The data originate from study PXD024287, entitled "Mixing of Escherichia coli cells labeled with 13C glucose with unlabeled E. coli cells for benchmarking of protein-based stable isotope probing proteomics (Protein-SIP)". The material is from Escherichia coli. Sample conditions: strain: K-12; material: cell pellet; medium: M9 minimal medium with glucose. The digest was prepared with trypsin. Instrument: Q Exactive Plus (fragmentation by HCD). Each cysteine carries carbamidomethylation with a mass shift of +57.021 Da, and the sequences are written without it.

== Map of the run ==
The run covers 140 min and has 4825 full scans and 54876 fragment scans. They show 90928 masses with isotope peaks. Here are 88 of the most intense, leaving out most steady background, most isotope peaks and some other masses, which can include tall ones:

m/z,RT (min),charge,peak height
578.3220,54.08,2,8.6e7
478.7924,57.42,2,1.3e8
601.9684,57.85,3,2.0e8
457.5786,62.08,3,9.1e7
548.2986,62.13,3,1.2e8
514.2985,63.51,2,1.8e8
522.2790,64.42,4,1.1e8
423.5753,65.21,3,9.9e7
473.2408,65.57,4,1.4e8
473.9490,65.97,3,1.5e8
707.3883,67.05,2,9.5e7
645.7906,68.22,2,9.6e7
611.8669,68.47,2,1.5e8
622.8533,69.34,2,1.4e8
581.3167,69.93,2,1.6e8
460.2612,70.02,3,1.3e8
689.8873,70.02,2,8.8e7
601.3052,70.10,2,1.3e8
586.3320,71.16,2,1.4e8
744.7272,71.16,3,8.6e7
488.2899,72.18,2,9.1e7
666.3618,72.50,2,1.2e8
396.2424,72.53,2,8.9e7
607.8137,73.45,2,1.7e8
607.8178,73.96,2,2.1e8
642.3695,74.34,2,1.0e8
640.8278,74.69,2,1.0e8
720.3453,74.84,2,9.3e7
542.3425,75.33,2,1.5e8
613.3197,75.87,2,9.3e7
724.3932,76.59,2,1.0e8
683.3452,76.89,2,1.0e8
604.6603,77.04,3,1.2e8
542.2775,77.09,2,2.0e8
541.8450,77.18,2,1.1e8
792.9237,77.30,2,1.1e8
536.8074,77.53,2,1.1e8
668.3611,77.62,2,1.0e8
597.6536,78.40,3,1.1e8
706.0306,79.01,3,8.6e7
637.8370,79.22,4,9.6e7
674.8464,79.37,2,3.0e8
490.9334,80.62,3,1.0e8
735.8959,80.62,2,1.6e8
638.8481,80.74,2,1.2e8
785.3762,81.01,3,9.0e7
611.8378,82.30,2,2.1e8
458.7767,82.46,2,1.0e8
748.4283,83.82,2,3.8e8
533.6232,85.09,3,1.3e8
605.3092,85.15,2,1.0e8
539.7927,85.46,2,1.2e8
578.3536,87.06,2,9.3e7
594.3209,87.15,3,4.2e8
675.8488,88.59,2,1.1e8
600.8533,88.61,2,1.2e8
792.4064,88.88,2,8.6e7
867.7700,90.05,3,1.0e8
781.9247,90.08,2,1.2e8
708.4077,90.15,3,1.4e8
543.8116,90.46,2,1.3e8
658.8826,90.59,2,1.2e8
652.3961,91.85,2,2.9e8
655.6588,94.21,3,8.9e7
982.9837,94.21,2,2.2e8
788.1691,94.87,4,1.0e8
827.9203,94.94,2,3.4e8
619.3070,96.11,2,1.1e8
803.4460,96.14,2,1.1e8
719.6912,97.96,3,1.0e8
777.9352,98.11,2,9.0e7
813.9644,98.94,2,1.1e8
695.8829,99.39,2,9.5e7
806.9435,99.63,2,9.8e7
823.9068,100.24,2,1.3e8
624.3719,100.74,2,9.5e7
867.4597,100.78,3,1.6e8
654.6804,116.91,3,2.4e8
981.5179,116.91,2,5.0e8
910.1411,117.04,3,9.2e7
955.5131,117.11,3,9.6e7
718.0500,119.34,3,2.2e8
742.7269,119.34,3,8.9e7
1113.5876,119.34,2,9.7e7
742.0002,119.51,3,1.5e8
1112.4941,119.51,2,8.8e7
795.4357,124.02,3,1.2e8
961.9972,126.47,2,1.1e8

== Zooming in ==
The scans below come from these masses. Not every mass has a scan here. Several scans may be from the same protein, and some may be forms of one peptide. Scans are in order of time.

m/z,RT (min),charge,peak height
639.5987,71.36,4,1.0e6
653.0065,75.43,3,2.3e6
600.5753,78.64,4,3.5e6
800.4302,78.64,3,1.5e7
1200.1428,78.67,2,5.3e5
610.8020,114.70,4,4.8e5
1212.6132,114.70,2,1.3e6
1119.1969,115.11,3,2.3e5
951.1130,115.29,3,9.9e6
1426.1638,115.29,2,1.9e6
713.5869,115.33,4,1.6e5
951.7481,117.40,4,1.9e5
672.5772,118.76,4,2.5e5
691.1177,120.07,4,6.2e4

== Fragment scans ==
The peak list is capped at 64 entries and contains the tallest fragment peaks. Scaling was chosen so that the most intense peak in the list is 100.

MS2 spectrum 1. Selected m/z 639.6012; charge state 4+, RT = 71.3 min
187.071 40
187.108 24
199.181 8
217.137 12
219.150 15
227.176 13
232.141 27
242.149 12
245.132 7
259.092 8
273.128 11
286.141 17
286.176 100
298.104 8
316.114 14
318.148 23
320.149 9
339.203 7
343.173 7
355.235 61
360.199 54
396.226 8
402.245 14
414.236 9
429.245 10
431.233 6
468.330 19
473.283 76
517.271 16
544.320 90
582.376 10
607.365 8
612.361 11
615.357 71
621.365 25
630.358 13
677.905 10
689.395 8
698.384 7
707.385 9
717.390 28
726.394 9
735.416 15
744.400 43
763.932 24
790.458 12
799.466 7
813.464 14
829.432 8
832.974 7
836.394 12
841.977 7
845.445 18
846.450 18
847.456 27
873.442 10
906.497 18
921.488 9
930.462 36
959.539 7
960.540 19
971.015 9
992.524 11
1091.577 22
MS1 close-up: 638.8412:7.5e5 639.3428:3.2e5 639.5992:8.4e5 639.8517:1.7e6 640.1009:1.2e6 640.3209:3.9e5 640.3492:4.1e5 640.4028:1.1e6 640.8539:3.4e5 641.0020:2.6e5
ID: RVVINKDTTTIIDGVGEEAAIQGR
Reliability: very high, 99%
From: Chaperonin GroEL (groEL, P0A6F7)
Peak assignments: [(232.14, "y(2)"), (360.20, "y(3)"), (473.28, "y(4)"), (544.32, "y(5)"), (615.36, "y(6)"), (744.40, "y(7)"), (873.44, "y(8)"), (930.46, "y(9)"), (468.33, "b(4)"), (582.38, "b(5)"), (621.37, "b(11)²⁺"), (677.91, "b(12)²⁺"), (735.42, "b(13)²⁺"), (763.93, "b(14)²⁺"), (813.46, "b(15)²⁺"), (841.98, "b(16)²⁺"), (906.50, "b(17)²⁺"), (971.02, "b(18)²⁺"), (343.17, "y(3)-NH3"), (726.39, "y(7)-H2O"), (612.36, "b(11)-H2O²⁺"), (832.97, "b(16)-H2O²⁺"), (187.07, "int. GE"), (199.18, "int. II-CO"), (227.18, "int. II"), (242.15, "int. IQ"), (259.09, "int. EE"), (286.14, "int. IDG"), (298.10, "int. GEE-H2O"), (316.11, "int. GEE")]

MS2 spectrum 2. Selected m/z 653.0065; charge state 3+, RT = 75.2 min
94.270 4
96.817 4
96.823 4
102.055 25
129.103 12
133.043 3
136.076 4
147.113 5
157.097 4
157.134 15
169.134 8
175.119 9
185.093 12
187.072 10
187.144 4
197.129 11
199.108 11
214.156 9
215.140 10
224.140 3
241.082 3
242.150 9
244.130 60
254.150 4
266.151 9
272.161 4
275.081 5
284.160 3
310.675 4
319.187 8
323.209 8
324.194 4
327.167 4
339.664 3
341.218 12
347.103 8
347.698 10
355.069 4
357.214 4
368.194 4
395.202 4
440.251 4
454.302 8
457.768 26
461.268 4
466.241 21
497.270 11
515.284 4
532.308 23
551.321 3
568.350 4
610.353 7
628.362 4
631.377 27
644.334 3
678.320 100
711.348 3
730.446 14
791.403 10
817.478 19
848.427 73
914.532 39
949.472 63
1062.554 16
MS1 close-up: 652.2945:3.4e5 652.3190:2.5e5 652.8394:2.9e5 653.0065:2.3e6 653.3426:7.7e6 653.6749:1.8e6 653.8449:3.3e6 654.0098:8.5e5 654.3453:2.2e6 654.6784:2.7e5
ID: QIVLNCGEEPSVVANTVK
Reliability: very high, 99%
From: Chaperonin GroEL (groEL, P0A6F7)
Peak assignments: [(147.11, "y(1)"), (461.27, "y(4)"), (532.31, "y(5)"), (631.38, "y(6)"), (730.45, "y(7)"), (817.48, "y(8)"), (914.53, "y(9)"), (457.77, "y(9)²⁺"), (242.15, "b(2)"), (341.22, "b(3)"), (454.30, "b(4)"), (568.35, "b(5)"), (129.10, "y(1)-H2O"), (515.28, "y(5)-NH3"), (357.21, "y(7)-NH3²⁺"), (224.14, "b(2)-H2O"), (323.21, "b(3)-H2O"), (324.19, "b(3)-NH3"), (551.32, "b(5)-NH3"), (711.35, "b(6)-NH3"), (214.16, "a(2)"), (266.15, "int. PSV-H2O"), (284.16, "int. PSV"), (347.10, "int. CGE"), (102.06, "imm E"), (133.04, "imm C(cam)")]

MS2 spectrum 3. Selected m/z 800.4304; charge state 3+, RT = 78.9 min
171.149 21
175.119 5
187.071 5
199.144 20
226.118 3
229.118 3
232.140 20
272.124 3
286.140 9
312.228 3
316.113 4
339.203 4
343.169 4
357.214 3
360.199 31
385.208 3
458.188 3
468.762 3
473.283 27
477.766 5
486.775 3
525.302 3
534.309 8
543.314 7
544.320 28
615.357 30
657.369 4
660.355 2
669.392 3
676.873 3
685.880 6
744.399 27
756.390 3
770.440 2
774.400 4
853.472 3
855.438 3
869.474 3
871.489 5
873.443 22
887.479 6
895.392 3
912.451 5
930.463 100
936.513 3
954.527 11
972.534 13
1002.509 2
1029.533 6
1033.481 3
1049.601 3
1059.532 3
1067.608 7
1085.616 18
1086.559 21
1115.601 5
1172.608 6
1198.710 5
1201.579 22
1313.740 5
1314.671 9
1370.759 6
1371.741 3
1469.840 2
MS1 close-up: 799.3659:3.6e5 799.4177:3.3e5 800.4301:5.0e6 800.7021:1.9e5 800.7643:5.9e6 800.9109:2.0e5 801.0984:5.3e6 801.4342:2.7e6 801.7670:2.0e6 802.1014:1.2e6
Relative to scan 1, the neutral mass is about 156.11 Da lighter. Recurring here: that scan's y(2), y(3), y(4), y(5), y(6), y(7), y(8) and y(9). Moved by the same mass, divided by the ion's charge: that scan's b(4) to 312.23 (b(3) here), b(11)²⁺ to 543.31 (b(10)²⁺ here), b(13)²⁺ to 657.37 (b(12)²⁺ here), b(14)²⁺ to 685.88 (b(13)²⁺ here).
ID: VVINKDTTTIIDGVGEEAAIQGR
Reliability: very high, 99%
From: Chaperonin GroEL (groEL, P0A6F7)
Peak assignments: [(175.12, "y(1)"), (232.14, "y(2)"), (360.20, "y(3)"), (473.28, "y(4)"), (544.32, "y(5)"), (615.36, "y(6)"), (744.40, "y(7)"), (873.44, "y(8)"), (930.46, "y(9)"), (1029.53, "y(10)"), (1086.56, "y(11)"), (1201.58, "y(12)"), (1314.67, "y(13)"), (199.14, "b(2)"), (312.23, "b(3)"), (669.39, "b(6)"), (770.44, "b(7)"), (871.49, "b(8)"), (972.53, "b(9)"), (486.78, "b(9)²⁺"), (1085.62, "b(10)"), (543.31, "b(10)²⁺"), (1198.71, "b(11)"), (1313.74, "b(12)"), (657.37, "b(12)²⁺"), (1370.76, "b(13)"), (685.88, "b(13)²⁺"), (343.17, "y(3)-NH3"), (855.44, "y(8)-H2O"), (912.45, "y(9)-H2O"), (756.39, "y(15)-NH3²⁺"), (853.47, "b(8)-H2O"), (954.53, "b(9)-H2O"), (477.77, "b(9)-H2O²⁺"), (1067.61, "b(10)-H2O"), (534.31, "b(10)-H2O²⁺"), (676.87, "b(13)-H2O²⁺"), (171.15, "a(2)"), (187.07, "int. GE"), (229.12, "int. ID"), (272.12, "int. DGV"), (286.14, "int. IDG"), (316.11, "int. GEE"), (385.21, "int. IDGV")]

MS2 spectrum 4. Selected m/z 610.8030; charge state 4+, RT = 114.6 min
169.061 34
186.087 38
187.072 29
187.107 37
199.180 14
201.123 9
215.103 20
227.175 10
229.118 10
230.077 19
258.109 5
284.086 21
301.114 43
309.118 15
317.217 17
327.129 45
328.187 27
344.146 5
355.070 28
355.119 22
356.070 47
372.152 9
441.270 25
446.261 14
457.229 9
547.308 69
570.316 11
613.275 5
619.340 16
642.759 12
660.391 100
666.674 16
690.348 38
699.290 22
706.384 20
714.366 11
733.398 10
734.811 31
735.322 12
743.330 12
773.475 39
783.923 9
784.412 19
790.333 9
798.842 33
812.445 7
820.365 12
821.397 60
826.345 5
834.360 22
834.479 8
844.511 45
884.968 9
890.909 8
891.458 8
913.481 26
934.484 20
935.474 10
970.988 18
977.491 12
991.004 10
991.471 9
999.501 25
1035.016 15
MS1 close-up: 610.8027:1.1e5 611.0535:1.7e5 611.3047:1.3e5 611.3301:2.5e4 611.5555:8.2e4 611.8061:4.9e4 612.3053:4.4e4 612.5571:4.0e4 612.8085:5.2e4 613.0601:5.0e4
ID: unknown

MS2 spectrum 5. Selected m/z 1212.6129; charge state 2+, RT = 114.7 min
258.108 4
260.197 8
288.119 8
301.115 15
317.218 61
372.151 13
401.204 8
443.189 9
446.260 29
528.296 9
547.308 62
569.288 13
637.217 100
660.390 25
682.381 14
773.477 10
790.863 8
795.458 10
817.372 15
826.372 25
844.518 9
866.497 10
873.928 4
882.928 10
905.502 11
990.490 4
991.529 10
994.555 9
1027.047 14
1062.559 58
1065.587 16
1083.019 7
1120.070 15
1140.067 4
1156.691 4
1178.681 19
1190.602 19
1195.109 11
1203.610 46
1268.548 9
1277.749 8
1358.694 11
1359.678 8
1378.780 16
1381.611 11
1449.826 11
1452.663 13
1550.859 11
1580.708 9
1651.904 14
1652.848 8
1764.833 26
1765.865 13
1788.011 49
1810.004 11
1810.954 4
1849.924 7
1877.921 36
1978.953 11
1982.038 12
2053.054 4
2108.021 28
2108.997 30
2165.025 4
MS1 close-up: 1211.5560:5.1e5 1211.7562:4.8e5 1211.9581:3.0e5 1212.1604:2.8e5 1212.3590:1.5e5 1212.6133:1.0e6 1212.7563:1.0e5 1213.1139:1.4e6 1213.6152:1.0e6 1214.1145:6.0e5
ID: no peptide assigned

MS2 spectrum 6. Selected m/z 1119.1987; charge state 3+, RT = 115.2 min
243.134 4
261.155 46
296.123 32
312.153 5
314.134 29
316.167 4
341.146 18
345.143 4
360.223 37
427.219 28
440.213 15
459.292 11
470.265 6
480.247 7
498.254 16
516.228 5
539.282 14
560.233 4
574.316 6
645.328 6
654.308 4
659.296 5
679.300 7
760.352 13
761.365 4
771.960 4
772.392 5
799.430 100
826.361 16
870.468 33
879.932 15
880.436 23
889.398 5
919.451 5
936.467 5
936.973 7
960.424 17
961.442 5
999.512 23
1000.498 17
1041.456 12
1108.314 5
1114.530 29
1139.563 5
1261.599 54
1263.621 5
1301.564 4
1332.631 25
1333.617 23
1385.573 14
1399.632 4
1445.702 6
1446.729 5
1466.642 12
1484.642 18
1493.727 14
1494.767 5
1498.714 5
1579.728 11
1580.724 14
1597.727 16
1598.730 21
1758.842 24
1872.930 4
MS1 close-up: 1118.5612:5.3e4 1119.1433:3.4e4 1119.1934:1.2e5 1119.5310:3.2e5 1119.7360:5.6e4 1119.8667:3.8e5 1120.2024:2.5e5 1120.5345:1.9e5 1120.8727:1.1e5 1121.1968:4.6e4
ID: SALEDYFSQSEQVLPSELAFDEAPQDVVNK
Reliability: very high, 99%
From: HTH-type transcriptional regulator RpiR (rpiR, P0ACS7)
Peak assignments: [(261.16, "y(2)"), (360.22, "y(3)"), (459.29, "y(4)"), (574.32, "y(5)"), (799.43, "y(7)"), (870.47, "y(8)"), (999.51, "y(9)"), (1114.53, "y(10)"), (1261.60, "y(11)"), (1332.63, "y(12)"), (1445.70, "y(13)"), (1758.84, "y(16)"), (879.93, "y(16)²⁺"), (936.47, "y(17)²⁺"), (516.23, "b(5)"), (679.30, "b(6)"), (826.36, "b(7)"), (1041.46, "b(9)"), (1385.57, "b(12)"), (1484.64, "b(13)"), (1597.73, "b(14)"), (427.22, "y(8)-NH3²⁺"), (1466.64, "b(13)-H2O"), (1579.73, "b(14)-H2O"), (1580.72, "b(14)-NH3"), (243.13, "int. LE"), (296.12, "int. PSE-H2O"), (314.13, "int. PSE"), (341.15, "int. PQD"), (440.21, "int. PQDV"), (498.25, "int. PSELA"), (539.28, "int. PQDVV"), (880.44, "y(16)²⁺ isotope"), (936.97, "y(17)²⁺ isotope"), (1598.73, "b(14) isotope")]

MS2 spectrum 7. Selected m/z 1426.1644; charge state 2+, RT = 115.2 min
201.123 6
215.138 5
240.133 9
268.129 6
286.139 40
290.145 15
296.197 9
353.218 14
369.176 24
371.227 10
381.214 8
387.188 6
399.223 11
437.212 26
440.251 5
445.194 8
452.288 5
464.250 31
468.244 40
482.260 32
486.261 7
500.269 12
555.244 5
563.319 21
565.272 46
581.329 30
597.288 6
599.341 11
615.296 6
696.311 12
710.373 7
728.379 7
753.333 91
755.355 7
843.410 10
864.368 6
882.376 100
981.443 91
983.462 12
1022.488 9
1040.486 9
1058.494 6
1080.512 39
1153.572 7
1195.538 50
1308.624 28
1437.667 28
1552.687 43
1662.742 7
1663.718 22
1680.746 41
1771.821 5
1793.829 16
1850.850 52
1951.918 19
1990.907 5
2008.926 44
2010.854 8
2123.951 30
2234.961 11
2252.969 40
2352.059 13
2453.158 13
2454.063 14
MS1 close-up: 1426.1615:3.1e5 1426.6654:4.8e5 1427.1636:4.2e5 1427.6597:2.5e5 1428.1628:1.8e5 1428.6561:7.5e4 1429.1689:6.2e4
ID: EGVITVEDGTGLQDELDVVEGMQFDR
Reliability: very high, 99%
From: Chaperonin GroEL (groEL, P0A6F7)
Peak assignments: [(290.15, "y(2)"), (437.21, "y(3)"), (565.27, "y(4)"), (696.31, "y(5)"), (753.33, "y(6)"), (882.38, "y(7)"), (981.44, "y(8)"), (1080.51, "y(9)"), (1195.54, "y(10)"), (1308.62, "y(11)"), (1437.67, "y(12)"), (1552.69, "y(13)"), (1680.75, "y(14)"), (1793.83, "y(15)"), (1850.85, "y(16)"), (1951.92, "y(17)"), (2008.93, "y(18)"), (2123.95, "y(19)"), (2252.97, "y(20)"), (2352.06, "y(21)"), (286.14, "b(3)"), (399.22, "b(4)"), (500.27, "b(5)"), (599.34, "b(6)"), (728.38, "b(7)"), (843.41, "b(8)"), (1058.49, "b(11)"), (1771.82, "b(17)"), (864.37, "y(7)-H2O"), (1662.74, "y(14)-H2O"), (1663.72, "y(14)-NH3"), (1990.91, "y(18)-H2O"), (2234.96, "y(20)-H2O"), (268.13, "b(3)-H2O"), (381.21, "b(4)-H2O"), (482.26, "b(5)-H2O"), (581.33, "b(6)-H2O"), (710.37, "b(7)-H2O"), (983.46, "b(10)-H2O"), (1040.49, "b(11)-H2O"), (1153.57, "b(12)-H2O"), (371.23, "a(4)"), (201.12, "int. TV"), (215.14, "int. IT"), (445.19, "int. TVED")]

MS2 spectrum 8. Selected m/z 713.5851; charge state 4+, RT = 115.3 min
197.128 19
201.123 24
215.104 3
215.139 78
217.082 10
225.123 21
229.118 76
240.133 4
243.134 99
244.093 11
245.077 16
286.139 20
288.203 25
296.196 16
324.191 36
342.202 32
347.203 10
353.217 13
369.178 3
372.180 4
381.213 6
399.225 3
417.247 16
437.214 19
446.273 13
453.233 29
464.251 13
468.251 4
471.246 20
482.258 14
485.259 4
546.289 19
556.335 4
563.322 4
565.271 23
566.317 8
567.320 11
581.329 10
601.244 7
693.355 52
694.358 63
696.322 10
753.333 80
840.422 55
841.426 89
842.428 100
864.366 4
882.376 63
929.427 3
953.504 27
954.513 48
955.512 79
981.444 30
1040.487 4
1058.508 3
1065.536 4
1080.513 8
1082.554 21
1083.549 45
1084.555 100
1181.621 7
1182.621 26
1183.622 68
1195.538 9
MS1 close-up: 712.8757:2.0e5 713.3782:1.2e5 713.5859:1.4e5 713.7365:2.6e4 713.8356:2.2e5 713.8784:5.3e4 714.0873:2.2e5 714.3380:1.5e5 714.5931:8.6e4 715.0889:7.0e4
Same neutral mass as scan 7, at another charge and at about the same time. Shared peaks include scan 7's b(11), y(3), y(4), y(6), y(7), y(8), y(9) and y(10).
ID: EGVITVEDGTGLQDELDVVEGMQFDR
Reliability: high, 90%
From: Chaperonin GroEL (groEL, P0A6F7)
Peak assignments: [(437.21, "y(3)"), (565.27, "y(4)"), (753.33, "y(6)"), (882.38, "y(7)"), (981.44, "y(8)"), (1080.51, "y(9)"), (1195.54, "y(10)"), (286.14, "b(3)"), (399.23, "b(4)"), (1058.51, "b(11)"), (864.37, "y(7)-H2O"), (381.21, "b(4)-H2O"), (482.26, "b(5)-H2O"), (581.33, "b(6)-H2O"), (1040.49, "b(11)-H2O")]

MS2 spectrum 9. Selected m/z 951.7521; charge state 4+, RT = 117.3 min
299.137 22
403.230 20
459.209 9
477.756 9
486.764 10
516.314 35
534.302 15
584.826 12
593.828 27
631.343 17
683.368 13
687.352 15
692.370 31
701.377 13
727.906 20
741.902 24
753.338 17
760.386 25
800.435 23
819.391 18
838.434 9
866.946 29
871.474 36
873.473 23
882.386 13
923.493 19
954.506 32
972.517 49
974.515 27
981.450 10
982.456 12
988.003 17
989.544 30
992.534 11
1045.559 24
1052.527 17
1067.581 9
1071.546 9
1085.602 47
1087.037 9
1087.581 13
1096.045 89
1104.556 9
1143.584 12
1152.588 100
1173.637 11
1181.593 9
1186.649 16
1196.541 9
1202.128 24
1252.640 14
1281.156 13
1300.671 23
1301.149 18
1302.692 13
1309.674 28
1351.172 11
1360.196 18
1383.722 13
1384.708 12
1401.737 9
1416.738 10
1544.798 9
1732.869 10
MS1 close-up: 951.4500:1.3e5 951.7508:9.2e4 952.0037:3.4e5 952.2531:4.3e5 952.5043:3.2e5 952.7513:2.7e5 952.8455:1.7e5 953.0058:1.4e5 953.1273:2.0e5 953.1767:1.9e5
ID: KAMLQDIATLTGGTVISEEIGMELEKATLEDLGQAK
Reliability: high, 90%
From: Chaperonin GroEL (groEL, P0A6F7)
Peak assignments: [(403.23, "y(4)"), (516.31, "y(5)"), (631.34, "y(6)"), (760.39, "y(7)"), (873.47, "y(8)"), (974.52, "y(9)"), (1045.56, "y(10)"), (1173.64, "y(11)"), (1302.69, "y(12)"), (1544.80, "y(14)"), (838.43, "y(15)²⁺"), (1732.87, "y(16)"), (866.95, "y(16)²⁺"), (923.49, "y(17)²⁺"), (988.00, "y(18)²⁺"), (1052.53, "y(19)²⁺"), (1096.05, "y(20)²⁺"), (1152.59, "y(21)²⁺"), (1202.13, "y(22)²⁺"), (1252.64, "y(23)²⁺"), (1281.16, "y(24)²⁺"), (1309.67, "y(25)²⁺"), (1360.20, "y(26)²⁺"), (1416.74, "y(27)²⁺"), (687.35, "b(6)"), (800.44, "b(7)"), (871.47, "b(8)"), (972.52, "b(9)"), (486.76, "b(9)²⁺"), (1085.60, "b(10)"), (1186.65, "b(11)"), (593.83, "b(11)²⁺"), (1401.74, "b(14)"), (701.38, "b(14)²⁺"), (1087.04, "y(20)-H2O²⁺"), (1143.58, "y(21)-H2O²⁺"), (1301.15, "y(25)-NH3²⁺"), (1351.17, "y(26)-H2O²⁺"), (954.51, "b(9)-H2O"), (477.76, "b(9)-H2O²⁺"), (1067.58, "b(10)-H2O"), (534.30, "b(10)-H2O²⁺"), (584.83, "b(11)-H2O²⁺"), (1383.72, "b(14)-H2O"), (1384.71, "b(14)-NH3"), (692.37, "b(14)-H2O²⁺"), (741.90, "b(15)-H2O²⁺"), (459.21, "int. ISEE")]

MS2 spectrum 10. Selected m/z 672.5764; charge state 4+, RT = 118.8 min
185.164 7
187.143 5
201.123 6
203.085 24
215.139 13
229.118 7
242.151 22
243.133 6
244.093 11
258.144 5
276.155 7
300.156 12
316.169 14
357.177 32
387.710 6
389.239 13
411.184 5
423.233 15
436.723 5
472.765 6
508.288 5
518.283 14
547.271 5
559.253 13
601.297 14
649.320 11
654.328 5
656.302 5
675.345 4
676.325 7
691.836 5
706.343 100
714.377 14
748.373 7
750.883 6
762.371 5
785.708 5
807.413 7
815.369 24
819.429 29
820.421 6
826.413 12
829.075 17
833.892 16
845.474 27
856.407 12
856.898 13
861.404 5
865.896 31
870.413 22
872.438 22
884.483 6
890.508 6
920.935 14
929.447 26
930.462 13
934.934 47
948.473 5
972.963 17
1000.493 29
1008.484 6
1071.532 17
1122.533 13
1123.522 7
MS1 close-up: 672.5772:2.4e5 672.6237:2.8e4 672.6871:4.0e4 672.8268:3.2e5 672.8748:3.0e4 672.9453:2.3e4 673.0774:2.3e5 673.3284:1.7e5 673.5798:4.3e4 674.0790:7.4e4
ID: AMLQDIATLTGGTVISEEIGMELEK with a calcium ion in place of two protons (+37.947 Da); the site is not settled
Reliability: high, 90%
From: Chaperonin GroEL (groEL, P0A6F7)
Peak assignments: [(276.16, "y(2)"), (389.24, "y(3)"), (518.28, "y(4)"), (649.32, "y(5)"), (706.34, "y(6)"), (819.43, "y(7)"), (948.47, "y(8)"), (815.37, "y(15)²⁺"), (865.90, "y(16)²⁺"), (972.96, "y(18)²⁺"), (1008.48, "y(19)²⁺"), (1122.53, "y(21)²⁺"), (203.09, "b(2)"), (316.17, "b(3)"), (559.25, "b(5)"), (258.14, "y(2)-H2O"), (930.46, "y(8)-H2O"), (856.90, "y(16)-H2O²⁺"), (654.33, "b(6)-H2O"), (826.41, "b(8)-H2O"), (187.14, "int. TL-CO"), (201.12, "int. TV"), (215.14, "int. TL"), (229.12, "int. DI"), (242.15, "int. LQ"), (243.13, "int. EI"), (244.09, "int. QD"), (300.16, "int. DIA"), (357.18, "int. LQD")]

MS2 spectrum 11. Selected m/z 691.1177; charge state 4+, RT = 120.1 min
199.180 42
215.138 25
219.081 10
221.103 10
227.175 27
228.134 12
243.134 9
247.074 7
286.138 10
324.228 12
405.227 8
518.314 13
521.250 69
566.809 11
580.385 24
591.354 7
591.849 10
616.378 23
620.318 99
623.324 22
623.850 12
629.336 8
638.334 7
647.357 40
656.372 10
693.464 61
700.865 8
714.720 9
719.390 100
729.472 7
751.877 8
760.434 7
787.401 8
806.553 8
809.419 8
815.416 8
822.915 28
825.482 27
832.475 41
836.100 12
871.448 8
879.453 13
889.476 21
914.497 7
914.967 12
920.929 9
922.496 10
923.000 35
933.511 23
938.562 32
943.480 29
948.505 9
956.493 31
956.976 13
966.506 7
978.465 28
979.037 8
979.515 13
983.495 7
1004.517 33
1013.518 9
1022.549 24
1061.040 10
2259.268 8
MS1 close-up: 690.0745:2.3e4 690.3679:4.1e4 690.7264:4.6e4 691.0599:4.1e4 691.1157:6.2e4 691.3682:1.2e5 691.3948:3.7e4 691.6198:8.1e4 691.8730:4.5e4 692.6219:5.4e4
ID: AGKPLLIIAEDVEGEALATLVVNTMR with a calcium ion in place of two protons (+37.947 Da) (unlocalised)
Reliability: low, 40%
From: Chaperonin GroEL (groEL, P0A6F7), if the peptide is right
Peak assignments: [(521.25, "y(4)"), (620.32, "y(5)"), (719.39, "y(6)"), (832.48, "y(7)"), (933.51, "y(8)"), (978.47, "y(18)²⁺"), (580.39, "b(6)"), (693.46, "b(7)"), (806.55, "b(8)"), (787.40, "b(15)²⁺"), (822.92, "b(16)²⁺"), (879.45, "b(17)²⁺"), (914.97, "b(18)²⁺"), (956.49, "b(19)-H2O²⁺"), (956.98, "b(19)-NH3²⁺"), (1013.52, "b(20)-NH3²⁺"), (199.18, "int. LL-CO"), (215.14, "int. TL"), (227.18, "int. LL"), (286.14, "int. VEG"), (324.23, "int. PLL")]

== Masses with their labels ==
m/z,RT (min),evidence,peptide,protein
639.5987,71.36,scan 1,RVVINKDTTTIIDGVGEEAAIQGR,groEL
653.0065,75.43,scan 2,QIVLNCGEEPSVVANTVK,groEL
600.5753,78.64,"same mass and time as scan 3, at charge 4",VVINKDTTTIIDGVGEEAAIQGR,groEL
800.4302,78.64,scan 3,VVINKDTTTIIDGVGEEAAIQGR,groEL
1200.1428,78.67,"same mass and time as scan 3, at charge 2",VVINKDTTTIIDGVGEEAAIQGR,groEL
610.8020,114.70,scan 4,unlabelled,-
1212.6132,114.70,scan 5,unlabelled,-
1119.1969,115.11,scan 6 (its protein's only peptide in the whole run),SALEDYFSQSEQVLPSELAFDEAPQDVVNK,rpiR (rests on one peptide)
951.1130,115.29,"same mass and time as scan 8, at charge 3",EGVITVEDGTGLQDELDVVEGMQFDR,groEL
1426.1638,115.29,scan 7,EGVITVEDGTGLQDELDVVEGMQFDR,groEL
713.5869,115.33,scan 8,EGVITVEDGTGLQDELDVVEGMQFDR,groEL
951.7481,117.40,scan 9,KAMLQDIATLTGGTVISEEIGMELEKATLEDLGQAK,groEL
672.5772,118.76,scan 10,AMLQDIATLTGGTVISEEIGMELEK with a calcium ion in place of two protons (+37.947 Da); the site is not settled,groEL
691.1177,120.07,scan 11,AGKPLLIIAEDVEGEALATLVVNTMR with a calcium ion in place of two protons (+37.947 Da) (unlocalised) (only a guess),"groEL, if the peptide is right"

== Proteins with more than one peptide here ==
- Scans 1, 2, 3, 7, 8, 9 and 10: 6 peptides of Chaperonin GroEL (groEL, P0A6F7). These scans cover residues 172-197, 286-345 and 453-470 of its 548 residues. Scan 11 may belong here too.